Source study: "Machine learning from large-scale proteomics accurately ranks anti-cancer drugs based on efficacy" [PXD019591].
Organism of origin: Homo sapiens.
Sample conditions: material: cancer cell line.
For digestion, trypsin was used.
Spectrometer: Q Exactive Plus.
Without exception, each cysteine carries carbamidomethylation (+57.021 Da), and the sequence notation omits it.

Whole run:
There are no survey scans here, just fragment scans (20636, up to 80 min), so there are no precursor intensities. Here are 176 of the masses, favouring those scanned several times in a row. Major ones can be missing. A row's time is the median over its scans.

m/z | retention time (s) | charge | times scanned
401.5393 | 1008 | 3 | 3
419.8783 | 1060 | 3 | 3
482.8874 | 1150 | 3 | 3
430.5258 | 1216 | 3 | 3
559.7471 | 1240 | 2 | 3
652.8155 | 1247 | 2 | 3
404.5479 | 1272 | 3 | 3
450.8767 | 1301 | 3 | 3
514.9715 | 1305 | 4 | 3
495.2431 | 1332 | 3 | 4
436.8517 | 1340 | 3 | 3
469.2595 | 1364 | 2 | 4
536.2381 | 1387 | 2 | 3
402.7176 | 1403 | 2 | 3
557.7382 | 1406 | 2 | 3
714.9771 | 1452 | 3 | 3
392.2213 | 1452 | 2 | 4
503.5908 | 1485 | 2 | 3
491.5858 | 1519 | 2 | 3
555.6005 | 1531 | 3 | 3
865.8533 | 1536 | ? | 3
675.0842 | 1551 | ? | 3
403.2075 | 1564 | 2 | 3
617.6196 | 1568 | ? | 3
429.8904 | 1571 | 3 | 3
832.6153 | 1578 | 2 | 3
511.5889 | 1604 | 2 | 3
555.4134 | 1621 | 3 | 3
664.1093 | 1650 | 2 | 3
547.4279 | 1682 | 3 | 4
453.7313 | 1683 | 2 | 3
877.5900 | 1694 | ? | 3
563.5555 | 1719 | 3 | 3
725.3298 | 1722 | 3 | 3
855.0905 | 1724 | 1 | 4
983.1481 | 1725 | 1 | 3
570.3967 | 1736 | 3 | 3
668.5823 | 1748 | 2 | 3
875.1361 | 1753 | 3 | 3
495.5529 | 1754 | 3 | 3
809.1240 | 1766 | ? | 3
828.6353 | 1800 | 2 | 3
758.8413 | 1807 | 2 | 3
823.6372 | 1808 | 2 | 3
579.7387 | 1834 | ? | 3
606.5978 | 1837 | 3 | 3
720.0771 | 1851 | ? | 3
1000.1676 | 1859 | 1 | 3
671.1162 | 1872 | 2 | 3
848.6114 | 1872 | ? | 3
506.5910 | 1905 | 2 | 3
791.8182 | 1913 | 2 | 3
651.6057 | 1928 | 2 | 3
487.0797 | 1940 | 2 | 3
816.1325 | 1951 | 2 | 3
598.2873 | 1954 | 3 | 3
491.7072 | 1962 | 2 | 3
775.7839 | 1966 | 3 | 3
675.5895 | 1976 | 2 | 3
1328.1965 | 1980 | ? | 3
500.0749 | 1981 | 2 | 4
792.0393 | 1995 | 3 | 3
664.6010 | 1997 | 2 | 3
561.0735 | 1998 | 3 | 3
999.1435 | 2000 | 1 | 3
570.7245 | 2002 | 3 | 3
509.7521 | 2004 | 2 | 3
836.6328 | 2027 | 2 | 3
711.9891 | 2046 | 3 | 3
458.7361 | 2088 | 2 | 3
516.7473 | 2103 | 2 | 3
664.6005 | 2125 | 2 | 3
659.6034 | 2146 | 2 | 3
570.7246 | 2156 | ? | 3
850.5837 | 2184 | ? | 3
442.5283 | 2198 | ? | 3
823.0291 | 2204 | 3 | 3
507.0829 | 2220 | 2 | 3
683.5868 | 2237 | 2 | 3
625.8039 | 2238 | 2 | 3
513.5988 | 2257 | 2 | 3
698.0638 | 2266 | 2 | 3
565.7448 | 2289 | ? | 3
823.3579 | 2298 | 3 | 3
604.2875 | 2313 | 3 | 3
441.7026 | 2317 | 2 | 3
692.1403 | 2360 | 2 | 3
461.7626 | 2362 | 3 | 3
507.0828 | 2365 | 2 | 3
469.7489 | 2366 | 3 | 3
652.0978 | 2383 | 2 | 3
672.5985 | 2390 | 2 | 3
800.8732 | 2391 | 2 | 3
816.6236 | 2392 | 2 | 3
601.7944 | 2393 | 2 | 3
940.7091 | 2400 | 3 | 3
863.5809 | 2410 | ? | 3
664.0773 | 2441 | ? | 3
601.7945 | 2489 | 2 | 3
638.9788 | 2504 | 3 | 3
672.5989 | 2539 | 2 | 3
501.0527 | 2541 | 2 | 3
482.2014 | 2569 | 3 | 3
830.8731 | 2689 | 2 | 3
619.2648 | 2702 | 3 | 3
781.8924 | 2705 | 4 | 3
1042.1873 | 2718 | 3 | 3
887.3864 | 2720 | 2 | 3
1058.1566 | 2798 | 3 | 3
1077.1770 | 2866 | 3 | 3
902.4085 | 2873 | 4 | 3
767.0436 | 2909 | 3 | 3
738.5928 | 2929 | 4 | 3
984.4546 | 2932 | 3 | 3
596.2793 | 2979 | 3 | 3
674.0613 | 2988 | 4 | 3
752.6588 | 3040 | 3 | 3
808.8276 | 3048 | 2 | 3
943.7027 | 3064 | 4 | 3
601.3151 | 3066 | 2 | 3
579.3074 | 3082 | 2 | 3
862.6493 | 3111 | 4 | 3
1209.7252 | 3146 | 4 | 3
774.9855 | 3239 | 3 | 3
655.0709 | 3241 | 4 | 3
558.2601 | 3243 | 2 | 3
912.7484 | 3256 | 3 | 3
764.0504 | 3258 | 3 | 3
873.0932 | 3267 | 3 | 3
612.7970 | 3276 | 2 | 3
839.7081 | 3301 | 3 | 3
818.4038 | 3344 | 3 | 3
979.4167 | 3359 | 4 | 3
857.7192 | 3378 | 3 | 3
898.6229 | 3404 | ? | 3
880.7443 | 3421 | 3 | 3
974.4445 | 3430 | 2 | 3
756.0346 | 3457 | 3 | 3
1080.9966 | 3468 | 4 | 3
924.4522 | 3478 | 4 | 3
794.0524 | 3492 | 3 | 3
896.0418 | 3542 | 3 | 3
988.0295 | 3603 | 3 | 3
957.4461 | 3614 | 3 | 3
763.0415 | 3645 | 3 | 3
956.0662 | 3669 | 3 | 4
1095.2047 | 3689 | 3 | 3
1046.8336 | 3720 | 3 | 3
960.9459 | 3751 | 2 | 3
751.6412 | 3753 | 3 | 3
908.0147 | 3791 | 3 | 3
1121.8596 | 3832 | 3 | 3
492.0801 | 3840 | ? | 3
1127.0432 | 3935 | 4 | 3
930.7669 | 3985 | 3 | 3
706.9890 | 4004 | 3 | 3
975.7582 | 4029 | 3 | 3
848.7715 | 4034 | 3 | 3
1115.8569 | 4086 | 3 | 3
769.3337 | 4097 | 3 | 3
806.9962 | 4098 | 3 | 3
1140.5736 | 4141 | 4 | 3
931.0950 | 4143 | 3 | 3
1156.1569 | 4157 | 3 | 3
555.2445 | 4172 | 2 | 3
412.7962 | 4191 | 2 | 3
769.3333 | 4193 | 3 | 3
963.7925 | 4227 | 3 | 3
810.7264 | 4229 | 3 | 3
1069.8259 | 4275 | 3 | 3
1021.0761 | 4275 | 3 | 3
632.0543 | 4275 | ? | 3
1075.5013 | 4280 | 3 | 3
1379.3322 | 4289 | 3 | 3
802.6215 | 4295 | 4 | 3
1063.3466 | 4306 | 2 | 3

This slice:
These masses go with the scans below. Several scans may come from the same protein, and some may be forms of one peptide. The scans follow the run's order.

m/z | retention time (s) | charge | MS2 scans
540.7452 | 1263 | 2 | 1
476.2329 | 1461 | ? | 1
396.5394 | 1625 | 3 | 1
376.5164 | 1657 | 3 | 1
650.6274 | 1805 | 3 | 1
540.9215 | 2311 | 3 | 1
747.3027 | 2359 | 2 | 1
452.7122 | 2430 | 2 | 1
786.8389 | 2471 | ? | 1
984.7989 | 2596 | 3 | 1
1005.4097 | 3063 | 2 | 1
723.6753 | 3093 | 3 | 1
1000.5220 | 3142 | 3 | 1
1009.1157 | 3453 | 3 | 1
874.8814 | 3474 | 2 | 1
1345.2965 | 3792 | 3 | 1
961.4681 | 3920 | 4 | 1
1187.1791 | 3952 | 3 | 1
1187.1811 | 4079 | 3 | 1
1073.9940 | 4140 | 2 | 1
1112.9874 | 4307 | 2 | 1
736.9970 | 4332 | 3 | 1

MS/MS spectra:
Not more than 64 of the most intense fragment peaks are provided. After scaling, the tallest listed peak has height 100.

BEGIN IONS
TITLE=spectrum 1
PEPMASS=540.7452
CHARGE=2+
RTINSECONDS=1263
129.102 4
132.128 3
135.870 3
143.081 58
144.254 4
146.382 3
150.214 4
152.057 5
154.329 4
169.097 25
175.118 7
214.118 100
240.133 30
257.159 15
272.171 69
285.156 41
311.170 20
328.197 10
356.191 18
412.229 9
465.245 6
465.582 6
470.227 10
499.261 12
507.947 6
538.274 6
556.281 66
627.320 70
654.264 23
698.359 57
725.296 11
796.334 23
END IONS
Peak labels:
| m/z | ion |
|---|---|
| 175.12 | y1 |
| 272.17 | y2 |
| 654.26 | y6 |
| 725.30 | y7 |
| 796.33 | y8 |
| 143.08 | b2 |
| 214.12 | b3 |
| 285.16 | b4 |
| 356.19 | b5 |
| 412.23 | y4-98 |
| 499.26 | y5-98 |
| 556.28 | y6-98 |
| 627.32 | y7-98 |
| 698.36 | y8-98 |
| 257.16 | a4 |
| 328.20 | a5 |
Top candidate: AAAAAAGSGT(+79.97)PR
Confidence: probable, 90%
Also possible: AAAAAAGS(+79.97)GTPR, outside chance, 5%

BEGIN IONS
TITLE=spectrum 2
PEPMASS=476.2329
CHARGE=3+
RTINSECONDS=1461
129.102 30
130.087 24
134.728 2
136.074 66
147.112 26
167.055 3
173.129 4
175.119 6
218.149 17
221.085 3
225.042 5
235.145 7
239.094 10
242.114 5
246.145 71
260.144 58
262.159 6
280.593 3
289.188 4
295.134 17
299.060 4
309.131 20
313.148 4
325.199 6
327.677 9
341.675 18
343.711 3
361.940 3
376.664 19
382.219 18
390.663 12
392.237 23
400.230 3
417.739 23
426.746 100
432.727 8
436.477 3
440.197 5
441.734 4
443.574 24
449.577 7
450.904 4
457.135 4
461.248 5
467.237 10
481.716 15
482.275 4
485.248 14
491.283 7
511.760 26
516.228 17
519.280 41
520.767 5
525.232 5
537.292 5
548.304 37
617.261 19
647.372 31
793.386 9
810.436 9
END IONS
Peak labels:
| m/z | ion |
|---|---|
| 147.11 | y1 |
| 218.15 | y2 |
| 289.19 | y3 |
| 548.30 | y6 |
| 647.37 | y7 |
| 810.44 | y8 |
| 617.26 | b5 |
| 309.13 | b5(2+) |
| 390.66 | b6(2+) |
| 440.20 | b7(2+) |
| 129.10 | y1-18 |
| 130.09 | y1-17 |
| 325.20 | b3-98 |
| 382.22 | b4-98 |
| 519.28 | b5-98 |
| 260.14 | b5-98(2+) |
| 341.68 | b6-98(2+) |
| 441.73 | b8-98(2+) |
| 481.72 | b8-18(2+) |
| 485.25 | b9-98(2+) |
| 525.23 | b9-18(2+) |
| 520.77 | b10-98(2+) |
| 443.57 | parent-98(3+) |
| 136.07 | Imm-Y |
Top candidate: RVS(+79.97)GHYVTSAAAK
Confidence: secure, 99%

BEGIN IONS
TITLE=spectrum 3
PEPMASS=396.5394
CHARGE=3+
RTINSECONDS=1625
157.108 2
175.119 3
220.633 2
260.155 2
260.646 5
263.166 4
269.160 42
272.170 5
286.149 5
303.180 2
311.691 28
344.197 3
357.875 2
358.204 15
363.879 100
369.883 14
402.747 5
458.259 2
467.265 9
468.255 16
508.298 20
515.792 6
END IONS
Peak labels:
| m/z | ion |
|---|---|
| 175.12 | y1 |
| 272.17 | y2 |
| 263.17 | y4(2+) |
| 311.69 | y5(2+) |
| 286.15 | b2 |
| 157.11 | y1-18 |
| 508.30 | y4-17 |
| 303.18 | y5-17(2+) |
| 402.75 | y7-98(2+) |
| 467.27 | y8-98(2+) |
| 468.26 | b4-98 |
| 458.26 | b8-98(2+) |
| 363.88 | parent-98(3+) |
Top candidate: RELS(+79.97)PPRPR
Confidence: secure, 99%

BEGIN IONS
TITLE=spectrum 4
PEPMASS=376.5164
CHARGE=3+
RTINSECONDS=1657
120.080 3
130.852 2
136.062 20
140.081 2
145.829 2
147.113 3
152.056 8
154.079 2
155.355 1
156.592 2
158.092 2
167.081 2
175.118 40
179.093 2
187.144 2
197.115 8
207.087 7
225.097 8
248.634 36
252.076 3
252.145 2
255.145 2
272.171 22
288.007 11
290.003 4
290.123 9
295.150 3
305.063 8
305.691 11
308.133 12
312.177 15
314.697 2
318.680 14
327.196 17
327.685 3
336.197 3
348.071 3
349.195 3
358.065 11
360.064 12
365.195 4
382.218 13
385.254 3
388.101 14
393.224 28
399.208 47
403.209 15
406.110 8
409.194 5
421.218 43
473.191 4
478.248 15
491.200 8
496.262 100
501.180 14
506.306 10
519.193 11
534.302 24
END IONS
Peak labels:
| m/z | ion |
|---|---|
| 175.12 | y1 |
| 312.18 | y2 |
| 156.59 | y2(2+) |
| 399.21 | y3 |
| 496.26 | y4 |
| 248.63 | y4(2+) |
| 305.06 | b2 |
| 406.11 | b3 |
| 519.19 | b4 |
| 158.09 | y1-17 |
| 295.15 | y2-17 |
| 478.25 | y4-18 |
| 207.09 | b2-98 |
| 308.13 | b3-98 |
| 388.10 | b3-18 |
| 421.22 | b4-98 |
| 501.18 | b4-18 |
| 534.30 | b5-98 |
| 491.20 | a4 |
| 225.10 | int(SH) |
Top candidate: S(+79.97)HTLLPSHR
Confidence: probable, 95%

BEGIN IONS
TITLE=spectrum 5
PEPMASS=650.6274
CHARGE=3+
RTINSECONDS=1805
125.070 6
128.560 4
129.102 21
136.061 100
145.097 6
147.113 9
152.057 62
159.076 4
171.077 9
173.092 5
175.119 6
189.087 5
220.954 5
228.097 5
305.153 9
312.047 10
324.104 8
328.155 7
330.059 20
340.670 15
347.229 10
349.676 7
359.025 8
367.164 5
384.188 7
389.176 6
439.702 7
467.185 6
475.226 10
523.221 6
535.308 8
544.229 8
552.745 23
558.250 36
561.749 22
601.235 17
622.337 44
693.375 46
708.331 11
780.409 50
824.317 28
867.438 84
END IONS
Peak labels:
| m/z | ion |
|---|---|
| 147.11 | y1 |
| 347.23 | y3 |
| 535.31 | y5 |
| 622.34 | y6 |
| 693.38 | y7 |
| 780.41 | y8 |
| 867.44 | y9 |
| 824.32 | b8 |
| 129.10 | y1-18 |
| 384.19 | b4-18 |
| 558.25 | b6-98 |
| 328.16 | b7-98(2+) |
| 145.10 | int(TA-28) |
| 159.08 | int(AS) |
| 171.08 | int(ST-18) |
| 173.09 | int(TA) |
| 189.09 | int(ST) |
Top candidate: KDASSS(+79.97)PASTASSASSTSLK
Confidence: favoured, 65%
Also possible: KDASS(+79.97)SPASTASSASSTSLK, outside chance, 15%; KDAS(+79.97)SSPASTASSASSTSLK, outside chance, 15%

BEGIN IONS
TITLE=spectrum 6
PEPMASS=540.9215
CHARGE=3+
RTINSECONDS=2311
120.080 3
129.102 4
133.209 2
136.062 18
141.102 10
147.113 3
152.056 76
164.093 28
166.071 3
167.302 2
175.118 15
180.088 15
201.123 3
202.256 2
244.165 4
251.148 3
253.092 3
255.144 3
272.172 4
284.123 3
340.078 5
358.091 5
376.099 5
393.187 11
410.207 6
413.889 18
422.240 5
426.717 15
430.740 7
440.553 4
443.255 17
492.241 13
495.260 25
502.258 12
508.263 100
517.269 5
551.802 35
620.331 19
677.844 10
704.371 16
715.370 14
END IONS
Peak labels:
| m/z | ion |
|---|---|
| 175.12 | y1 |
| 272.17 | y2 |
| 704.37 | y6 |
| 430.74 | y7(2+) |
| 495.26 | y8(2+) |
| 551.80 | y9(2+) |
| 620.33 | y10(2+) |
| 413.89 | y10(3+) |
| 677.84 | y11(2+) |
| 255.14 | y2-17 |
| 284.12 | b3-98 |
| 410.21 | b7-98(2+) |
| 508.26 | parent-98(3+) |
| 251.15 | int(HL) |
| 253.09 | int(DH) |
| 120.08 | Imm-F |
Top candidate: S(+79.97)VDHLERPTSFPR
Confidence: secure, 99%

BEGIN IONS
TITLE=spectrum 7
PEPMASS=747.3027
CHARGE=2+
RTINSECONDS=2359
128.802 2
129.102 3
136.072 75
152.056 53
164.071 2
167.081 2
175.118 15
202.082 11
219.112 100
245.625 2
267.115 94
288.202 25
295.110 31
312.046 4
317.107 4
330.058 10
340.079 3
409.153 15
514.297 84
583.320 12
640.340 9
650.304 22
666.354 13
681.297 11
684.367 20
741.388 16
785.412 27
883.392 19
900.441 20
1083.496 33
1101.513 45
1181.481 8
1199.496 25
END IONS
Peak labels:
| m/z | ion |
|---|---|
| 175.12 | y1 |
| 288.20 | y2 |
| 514.30 | y4 |
| 681.30 | y5 |
| 883.39 | y7 |
| 1199.50 | y10 |
| 295.11 | b2 |
| 409.15 | b3 |
| 583.32 | y5-98 |
| 684.37 | y6-98 |
| 785.41 | y7-98 |
| 900.44 | y8-98 |
| 1101.51 | y10-98 |
| 1181.48 | y10-18 |
| 267.12 | a2 |
| 202.08 | int(NS) |
| 317.11 | int(NSD) |
Top candidate: YMNSDTTS(+79.97)PELR
Confidence: secure, 99%

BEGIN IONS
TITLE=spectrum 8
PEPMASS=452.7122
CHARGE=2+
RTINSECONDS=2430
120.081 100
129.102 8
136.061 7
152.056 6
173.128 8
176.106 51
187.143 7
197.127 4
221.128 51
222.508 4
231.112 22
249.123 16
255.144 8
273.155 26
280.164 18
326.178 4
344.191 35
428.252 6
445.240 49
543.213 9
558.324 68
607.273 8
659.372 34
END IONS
Peak labels:
| m/z | ion |
|---|---|
| 543.21 | y5 |
| 249.12 | b2 |
| 129.10 | y1-18 |
| 273.16 | y3-98 |
| 558.32 | y6-98 |
| 659.37 | y7-98 |
| 231.11 | b2-18 |
| 344.19 | b3-18 |
| 445.24 | b4-18 |
| 221.13 | a2 |
| 120.08 | Imm-F |
Top candidate: FTITAGS(+79.97)K
Confidence: secure, 98%

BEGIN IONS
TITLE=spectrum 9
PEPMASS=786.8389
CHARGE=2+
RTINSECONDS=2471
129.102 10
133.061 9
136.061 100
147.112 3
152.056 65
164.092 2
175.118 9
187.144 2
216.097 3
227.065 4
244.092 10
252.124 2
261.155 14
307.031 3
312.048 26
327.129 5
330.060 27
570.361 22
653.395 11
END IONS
Peak labels:
| m/z | ion |
|---|---|
| 147.11 | y1 |
| 261.16 | y2 |
| 570.36 | y5 |
| 244.09 | b2 |
| 129.10 | y1-18 |
| 653.40 | y6-98 |
| 227.07 | b2-17 |
| 327.13 | b3-18 |
| 216.10 | a2 |
Top candidate: DQTAS(+79.97)APAT(+79.97)PLVNK
Confidence: uncertain, 60%
Also possible: DQT(+79.97)ASAPAT(+79.97)PLVNK, outside chance, 25%

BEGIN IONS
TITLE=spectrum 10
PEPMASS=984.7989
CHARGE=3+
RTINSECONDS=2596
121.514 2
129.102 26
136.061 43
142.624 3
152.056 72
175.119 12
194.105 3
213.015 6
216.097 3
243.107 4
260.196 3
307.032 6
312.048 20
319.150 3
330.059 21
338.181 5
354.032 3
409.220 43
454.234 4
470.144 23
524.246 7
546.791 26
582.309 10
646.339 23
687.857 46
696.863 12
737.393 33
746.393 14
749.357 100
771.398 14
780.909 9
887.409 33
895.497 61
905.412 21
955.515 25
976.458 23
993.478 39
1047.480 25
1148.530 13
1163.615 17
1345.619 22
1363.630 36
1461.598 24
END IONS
Peak labels:
| m/z | ion |
|---|---|
| 175.12 | y1 |
| 338.18 | y2 |
| 409.22 | y3 |
| 524.25 | y4 |
| 749.36 | y6 |
| 1461.60 | y13 |
| 771.40 | b7 |
| 955.52 | b9 |
| 546.79 | b10(2+) |
| 1163.62 | b11 |
| 582.31 | b11(2+) |
| 646.34 | b12(2+) |
| 696.86 | b13(2+) |
| 746.39 | b14(2+) |
| 905.41 | y8-98 |
| 1047.48 | y10-98 |
| 1148.53 | y11-98 |
| 1363.63 | y13-98 |
| 687.86 | b13-18(2+) |
| 737.39 | b14-18(2+) |
| 780.91 | b15-18(2+) |
| 216.10 | int(SQ) |
| 243.11 | int(NQ) |
Top candidate: KNQTALDALHAQTVSQTAASS(+79.97)PQDAYR
Confidence: probable, 85%
Also possible: KNQTALDALHAQTVSQTAAS(+79.97)SPQDAYR, outside chance, 15%

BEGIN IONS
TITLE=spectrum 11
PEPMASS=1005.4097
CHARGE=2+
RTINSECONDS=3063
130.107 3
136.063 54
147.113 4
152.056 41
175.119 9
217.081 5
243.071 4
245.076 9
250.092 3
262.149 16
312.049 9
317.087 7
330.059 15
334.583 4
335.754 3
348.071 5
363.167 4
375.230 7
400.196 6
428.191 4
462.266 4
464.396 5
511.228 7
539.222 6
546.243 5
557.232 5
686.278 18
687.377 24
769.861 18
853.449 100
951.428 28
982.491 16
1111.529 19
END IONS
Peak labels:
| m/z | ion |
|---|---|
| 175.12 | y1 |
| 262.15 | y2 |
| 375.23 | y3 |
| 462.27 | y4 |
| 687.38 | y6 |
| 951.43 | y8 |
| 245.08 | b2 |
| 853.45 | y8-98 |
| 982.49 | y9-98 |
| 1111.53 | y10-98 |
| 769.86 | y14-98(2+) |
| 217.08 | a2 |
| 428.19 | int(PSGW) |
| 557.23 | int(PSGWE) |
| 686.28 | int(PSGWEE) |
Top candidate: DEEPSGWEEPS(+79.97)PQSISR
Confidence: secure, 99%

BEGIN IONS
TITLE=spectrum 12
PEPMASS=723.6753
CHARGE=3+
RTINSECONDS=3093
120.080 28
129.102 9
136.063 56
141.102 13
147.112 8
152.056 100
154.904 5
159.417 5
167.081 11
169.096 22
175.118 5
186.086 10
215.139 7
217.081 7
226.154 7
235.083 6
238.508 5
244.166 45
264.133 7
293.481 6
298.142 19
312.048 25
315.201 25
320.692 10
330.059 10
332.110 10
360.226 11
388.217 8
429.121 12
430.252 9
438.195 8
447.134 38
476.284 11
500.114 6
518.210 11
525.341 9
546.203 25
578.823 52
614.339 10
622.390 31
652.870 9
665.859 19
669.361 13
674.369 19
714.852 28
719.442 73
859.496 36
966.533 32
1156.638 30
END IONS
Peak labels:
| m/z | ion |
|---|---|
| 147.11 | y1 |
| 244.17 | y2 |
| 315.20 | y3 |
| 525.34 | y5 |
| 622.39 | y6 |
| 719.44 | y7 |
| 360.23 | y7(2+) |
| 217.08 | b2 |
| 332.11 | b3 |
| 447.13 | b4 |
| 546.20 | b5 |
| 129.10 | y1-18 |
| 226.15 | y2-18 |
| 859.50 | y9-98 |
| 430.25 | y9-98(2+) |
| 1156.64 | y12-98 |
| 578.82 | y12-98(2+) |
| 614.34 | y13-98(2+) |
| 429.12 | b4-18 |
| 518.21 | a5 |
| 141.10 | int(AP-28) |
| 169.10 | int(AP) |
| 186.09 | int(GQ) |
| 476.28 | int(PPPIA) |
Top candidate: TDDDVIGQAPAEAS(+79.97)PPPIAPK
Confidence: secure, 99%

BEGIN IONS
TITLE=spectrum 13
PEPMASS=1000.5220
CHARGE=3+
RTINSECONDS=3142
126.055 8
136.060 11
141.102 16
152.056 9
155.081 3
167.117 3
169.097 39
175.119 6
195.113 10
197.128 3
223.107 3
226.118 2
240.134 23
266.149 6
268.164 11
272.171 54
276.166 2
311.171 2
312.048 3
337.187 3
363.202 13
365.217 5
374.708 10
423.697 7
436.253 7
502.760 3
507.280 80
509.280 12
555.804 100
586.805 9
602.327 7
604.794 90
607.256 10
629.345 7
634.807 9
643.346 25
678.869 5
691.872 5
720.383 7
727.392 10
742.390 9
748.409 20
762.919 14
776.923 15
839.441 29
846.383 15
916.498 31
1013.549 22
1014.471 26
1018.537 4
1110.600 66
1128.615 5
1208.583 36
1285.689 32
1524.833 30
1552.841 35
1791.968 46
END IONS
Peak labels:
| m/z | ion |
|---|---|
| 175.12 | y1 |
| 272.17 | y2 |
| 607.26 | y5 |
| 846.38 | y8 |
| 423.70 | y8(2+) |
| 1014.47 | y10 |
| 1208.58 | y12 |
| 604.79 | y12(2+) |
| 169.10 | b2 |
| 268.16 | b3 |
| 365.22 | b4 |
| 436.25 | b5 |
| 1285.69 | b13 |
| 643.35 | b13(2+) |
| 691.87 | b14(2+) |
| 720.38 | b15(2+) |
| 1552.84 | b16 |
| 776.92 | b16(2+) |
| 1791.97 | b19 |
| 509.28 | y5-98 |
| 748.41 | y8-98 |
| 374.71 | y8-98(2+) |
| 916.50 | y10-98 |
| 1013.55 | y11-98 |
| 507.28 | y11-98(2+) |
| 1110.60 | y12-98 |
| 555.80 | y12-98(2+) |
| 141.10 | a2 |
| 155.08 | int(PG) |
| 167.12 | int(PP-28) |
| 195.11 | int(PP) |
| 197.13 | int(PV) |
| 226.12 | int(APG) |
| 240.13 | int(PAA) |
| 266.15 | int(PAP) |
| 311.17 | int(APAA) |
| 337.19 | int(PAAP) |
| 363.20 | int(APPP) |
Top candidate: APVPAPGLRPEEAPGLPAAPPPAPAAPAS(+79.97)PR
Confidence: secure, 99%

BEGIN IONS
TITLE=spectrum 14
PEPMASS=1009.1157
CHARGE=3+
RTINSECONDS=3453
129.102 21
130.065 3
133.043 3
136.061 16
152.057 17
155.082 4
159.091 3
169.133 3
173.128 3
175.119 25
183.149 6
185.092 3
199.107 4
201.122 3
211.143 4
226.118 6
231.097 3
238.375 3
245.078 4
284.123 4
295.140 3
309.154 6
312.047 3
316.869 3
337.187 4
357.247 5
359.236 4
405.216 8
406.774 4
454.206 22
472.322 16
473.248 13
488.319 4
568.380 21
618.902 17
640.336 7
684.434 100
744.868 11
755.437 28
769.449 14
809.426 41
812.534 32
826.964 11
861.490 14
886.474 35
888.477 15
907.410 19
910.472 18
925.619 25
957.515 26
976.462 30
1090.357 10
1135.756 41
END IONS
Peak labels:
| m/z | ion |
|---|---|
| 175.12 | y1 |
| 488.32 | y4 |
| 684.43 | y6 |
| 812.53 | y7 |
| 406.77 | y7(2+) |
| 925.62 | y8 |
| 1135.76 | y10 |
| 568.38 | y10(2+) |
| 618.90 | y11(2+) |
| 769.45 | y14(2+) |
| 826.96 | y15(2+) |
| 199.11 | b2-17 |
| 976.46 | parent-98(3+) |
| 173.13 | int(SL-28) |
| 183.15 | int(PI-28) |
| 201.12 | int(SL) |
| 211.14 | int(PI) |
| 245.08 | int(DE) |
Top candidate: SKDEEEDEES(+79.97)DDADDTPILKPVSLLR
Confidence: uncertain, 55%
Also possible: S(+79.97)KDEEEDEESDDADDTPILKPVSLLR, outside chance, 35%

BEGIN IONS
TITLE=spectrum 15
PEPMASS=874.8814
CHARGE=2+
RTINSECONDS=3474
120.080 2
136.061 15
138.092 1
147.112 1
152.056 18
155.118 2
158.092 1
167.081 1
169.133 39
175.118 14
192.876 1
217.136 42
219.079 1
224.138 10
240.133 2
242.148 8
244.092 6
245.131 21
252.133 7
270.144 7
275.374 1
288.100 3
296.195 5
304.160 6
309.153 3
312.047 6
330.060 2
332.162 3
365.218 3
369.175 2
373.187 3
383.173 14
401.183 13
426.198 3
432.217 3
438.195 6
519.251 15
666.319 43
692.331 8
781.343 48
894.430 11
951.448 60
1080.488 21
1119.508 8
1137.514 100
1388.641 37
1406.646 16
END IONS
Peak labels:
| m/z | ion |
|---|---|
| 175.12 | y1 |
| 304.16 | y2 |
| 432.22 | y3 |
| 519.25 | y4 |
| 666.32 | y5 |
| 781.34 | y6 |
| 894.43 | y7 |
| 951.45 | y8 |
| 1080.49 | y9 |
| 1137.51 | y10 |
| 245.13 | b2 |
| 332.16 | b3 |
| 158.09 | y1-17 |
| 1119.51 | y10-18 |
| 1406.65 | y13-98 |
| 401.18 | b4-98 |
| 217.14 | a2 |
| 219.08 | int(MS) |
| 244.09 | int(GEG) |
| 120.08 | Imm-F |
Top candidate: IMSS(+79.97)IGEGIDFSQER
Confidence: probable, 90%
Also possible: IMS(+79.97)SIGEGIDFSQER, outside chance, 10%

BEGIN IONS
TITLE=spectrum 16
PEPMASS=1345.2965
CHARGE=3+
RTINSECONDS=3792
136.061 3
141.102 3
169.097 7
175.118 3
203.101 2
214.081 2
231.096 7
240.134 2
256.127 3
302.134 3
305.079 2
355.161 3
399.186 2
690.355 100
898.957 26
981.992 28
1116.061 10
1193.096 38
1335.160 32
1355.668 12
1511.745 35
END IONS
Peak labels:
| m/z | ion |
|---|---|
| 175.12 | y1 |
| 690.36 | y6 |
| 1355.67 | y12 |
| 898.96 | y16(2+) |
| 231.10 | b2 |
| 302.13 | b3 |
| 399.19 | b4 |
| 981.99 | y18-98(2+) |
| 1335.16 | y25-98(2+) |
| 203.10 | a2 |
| 141.10 | int(AP-28) |
| 169.10 | int(AP) |
| 240.13 | int(APA) |
| 256.13 | int(PAS) |
| 355.16 | int(PQE) |
Top candidate: TEAPAPASSTPQEPWPGPTAPS(+79.97)PTSRPPWAVDPAFAER
Confidence: probable, 90%

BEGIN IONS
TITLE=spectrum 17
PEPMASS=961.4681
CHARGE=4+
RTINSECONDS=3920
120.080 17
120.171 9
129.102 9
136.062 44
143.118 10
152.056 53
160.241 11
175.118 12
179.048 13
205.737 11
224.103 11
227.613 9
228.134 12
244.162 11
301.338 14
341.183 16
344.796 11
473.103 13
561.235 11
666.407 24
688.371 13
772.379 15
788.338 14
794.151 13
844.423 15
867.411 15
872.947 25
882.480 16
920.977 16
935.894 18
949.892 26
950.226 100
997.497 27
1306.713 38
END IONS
Peak labels:
| m/z | ion |
|---|---|
| 175.12 | y1 |
| 666.41 | y5 |
| 882.48 | y7 |
| 997.50 | y8 |
| 1306.71 | y11 |
| 867.41 | b8 |
| 688.37 | y12-98(2+) |
| 143.12 | a2 |
| 228.13 | int(LGG) |
| 341.18 | int(PGSV) |
Top candidate: GIQNIDPESDPYVTPGSVLGGTATS(+79.97)PIVDTDHQLLR
Confidence: uncertain, 50%

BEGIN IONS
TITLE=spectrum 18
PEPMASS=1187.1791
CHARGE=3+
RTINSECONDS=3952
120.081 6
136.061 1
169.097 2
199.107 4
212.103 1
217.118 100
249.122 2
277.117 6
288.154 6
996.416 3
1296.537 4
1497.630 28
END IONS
Peak labels:
| m/z | ion |
|---|---|
| 217.12 | y2 |
| 288.15 | y3 |
| 996.42 | b10 |
| 1296.54 | b14 |
| 1497.63 | b16 |
| 199.11 | y2-18 |
| 169.10 | int(AP) |
| 212.10 | int(NP) |
| 249.12 | int(FT) |
| 277.12 | int(FE) |
| 120.08 | Imm-F |
Top candidate: HSQEQGSGGQASAASNPPSFFTT(+79.97)PTSDGAFELAPT
Confidence: outside chance, 25%
Also possible: HSQEQGSGGQASAASNPPSFFTTPTS(+79.97)DGAFELAPT, outside chance, 10%; HSQEQGSGGQASAASNPPS(+79.97)FFTTPTSDGAFELAPT, outside chance, 10%; HSQEQGSGGQASAASNPPSFFT(+79.97)TPTSDGAFELAPT, outside chance, 5%

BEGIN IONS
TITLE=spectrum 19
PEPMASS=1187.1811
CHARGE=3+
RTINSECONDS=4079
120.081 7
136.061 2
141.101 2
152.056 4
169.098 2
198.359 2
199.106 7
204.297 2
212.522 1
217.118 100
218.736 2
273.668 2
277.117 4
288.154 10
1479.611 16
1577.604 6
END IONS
Peak labels:
| m/z | ion |
|---|---|
| 217.12 | y2 |
| 288.15 | y3 |
| 1577.60 | b16 |
| 199.11 | y2-18 |
| 1479.61 | b16-98 |
| 141.10 | int(AP-28) |
| 169.10 | int(AP) |
| 277.12 | int(FE) |
| 120.08 | Imm-F |
Top candidate: HSQEQGSGGQAS(+79.97)AASNPPSFFTTPTSDGAFELAPT
Confidence: outside chance, 15%
Also possible: HSQEQGS(+79.97)GGQASAASNPPSFFTTPTSDGAFELAPT, outside chance, 15%; HSQEQGSGGQASAAS(+79.97)NPPSFFTTPTSDGAFELAPT, outside chance, 15%; HS(+79.97)QEQGSGGQASAASNPPSFFTTPTSDGAFELAPT, outside chance, 15%

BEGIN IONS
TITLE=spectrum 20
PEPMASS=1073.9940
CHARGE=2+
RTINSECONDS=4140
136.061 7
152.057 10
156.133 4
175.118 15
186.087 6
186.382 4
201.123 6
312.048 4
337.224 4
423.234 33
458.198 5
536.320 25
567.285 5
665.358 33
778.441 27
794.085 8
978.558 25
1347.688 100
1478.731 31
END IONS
Peak labels:
| m/z | ion |
|---|---|
| 175.12 | y1 |
| 423.23 | y3 |
| 536.32 | y4 |
| 665.36 | y5 |
| 778.44 | y6 |
| 978.56 | y8 |
| 201.12 | b2 |
| 1347.69 | y12-98 |
| 1478.73 | y13-98 |
| 186.09 | int(GQ) |
Top candidate: LSGQNAMGS(+79.97)QDSLLEITFR
Confidence: secure, 98%

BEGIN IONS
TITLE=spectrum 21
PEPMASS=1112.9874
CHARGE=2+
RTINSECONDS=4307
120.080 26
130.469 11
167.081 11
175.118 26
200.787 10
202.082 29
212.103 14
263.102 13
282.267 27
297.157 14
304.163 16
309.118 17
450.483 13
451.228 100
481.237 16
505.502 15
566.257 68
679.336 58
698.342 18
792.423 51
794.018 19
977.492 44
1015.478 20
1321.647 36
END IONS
Peak labels:
| m/z | ion |
|---|---|
| 175.12 | y1 |
| 304.16 | y2 |
| 451.23 | y3 |
| 566.26 | y4 |
| 679.34 | y5 |
| 792.42 | y6 |
| 977.49 | y8 |
| 202.08 | b2 |
| 1321.65 | y11-64 |
| 297.16 | b3-18 |
| 481.24 | b5-98 |
| 212.10 | int(PN) |
| 263.10 | int(DF) |
| 120.08 | Imm-F |
Top candidate: SNIS(+79.97)PNFNFM(+15.99)GQLLDFER
Confidence: probable, 95%

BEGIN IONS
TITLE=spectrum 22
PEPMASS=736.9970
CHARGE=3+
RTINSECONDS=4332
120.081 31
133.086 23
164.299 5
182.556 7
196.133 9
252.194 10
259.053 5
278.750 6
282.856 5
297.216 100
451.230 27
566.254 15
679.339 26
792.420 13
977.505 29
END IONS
Relative to scan 21, this peptide measures about 15.99 Da lighter. The peaks in common include that scan's y3, y4, y5, y6 and y8.
Peak labels:
| m/z | ion |
|---|---|
| 451.23 | y3 |
| 566.25 | y4 |
| 679.34 | y5 |
| 792.42 | y6 |
| 977.51 | y8 |
| 120.08 | Imm-F |
Top candidate: SNIS(+79.97)PNFNFMGQLLDFER
Confidence: favoured, 65%
Also possible: S(+79.97)NISPNFNFMGQLLDFER, outside chance, 25%

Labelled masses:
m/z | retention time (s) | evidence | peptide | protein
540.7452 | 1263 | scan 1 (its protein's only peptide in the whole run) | AAAAAAGSGT(+79.97)PR (site uncertain) | POLE4 (rests on one peptide)
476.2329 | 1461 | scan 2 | RVS(+79.97)GHYVTSAAAK | COBLL1
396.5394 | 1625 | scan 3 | RELS(+79.97)PPRPR | DUSP9
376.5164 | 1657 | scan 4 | S(+79.97)HTLLPSHR | ACIN1
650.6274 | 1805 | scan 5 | KDASSS(+79.97)PASTASSASSTSLK (site uncertain) | TLE1
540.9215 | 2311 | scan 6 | S(+79.97)VDHLERPTSFPR | FAM171A1
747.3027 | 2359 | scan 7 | YMNSDTTS(+79.97)PELR | SIN3A
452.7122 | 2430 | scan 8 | FTITAGS(+79.97)K | FABP1
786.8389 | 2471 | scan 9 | DQTAS(+79.97)APAT(+79.97)PLVNK (site uncertain) | COBLL1
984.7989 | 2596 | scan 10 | KNQTALDALHAQTVSQTAASS(+79.97)PQDAYR (site uncertain) | DOT1L
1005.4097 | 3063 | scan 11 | DEEPSGWEEPS(+79.97)PQSISR | TNRC6B
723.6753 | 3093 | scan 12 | TDDDVIGQAPAEAS(+79.97)PPPIAPK | COBLL1
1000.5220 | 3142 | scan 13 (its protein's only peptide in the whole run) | APVPAPGLRPEEAPGLPAAPPPAPAAPAS(+79.97)PR | FOXQ1 (rests on one peptide)
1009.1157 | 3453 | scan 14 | SKDEEEDEES(+79.97)DDADDTPILKPVSLLR (site uncertain) | KAT6A
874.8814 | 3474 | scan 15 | IMSS(+79.97)IGEGIDFSQER (site uncertain) | ANKS1A
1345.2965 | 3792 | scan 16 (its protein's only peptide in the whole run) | TEAPAPASSTPQEPWPGPTAPS(+79.97)PTSRPPWAVDPAFAER | PDLIM7 (rests on one peptide)
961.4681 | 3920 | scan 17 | GIQNIDPESDPYVTPGSVLGGTATS(+79.97)PIVDTDHQLLR (uncertain) | TNRC6B, if the peptide is right
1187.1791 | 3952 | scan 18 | HSQEQGSGGQASAASNPPSFFTT(+79.97)PTSDGAFELAPT (only a guess) | DUSP9, if the peptide is right
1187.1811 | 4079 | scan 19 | HSQEQGSGGQAS(+79.97)AASNPPSFFTTPTSDGAFELAPT (only a guess) | DUSP9, if the peptide is right
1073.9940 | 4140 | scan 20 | LSGQNAMGS(+79.97)QDSLLEITFR | NOS1AP
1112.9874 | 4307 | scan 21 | SNIS(+79.97)PNFNFM(+15.99)GQLLDFER | DUSP9 (or a close relative)
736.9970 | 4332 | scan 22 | SNIS(+79.97)PNFNFMGQLLDFER (site uncertain) | DUSP9 (or a close relative)

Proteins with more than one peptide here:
- Scans 2, 9 and 12: 3 peptides of Cordon-bleu protein-like 1 (COBLL1, Q53SF7). These scans cover residues 252-265, 874-886 and 934-954 of its 1128 residues.
- Scans 3, 21 and 22: 2 peptides of Dual specificity protein phosphatase 9 (DUSP9, Q99956). These scans cover residues 13-21 and 325-342 of its 384 residues. 1 of the peptides could also come from a close relative. Scans 18 and 19 may belong here too.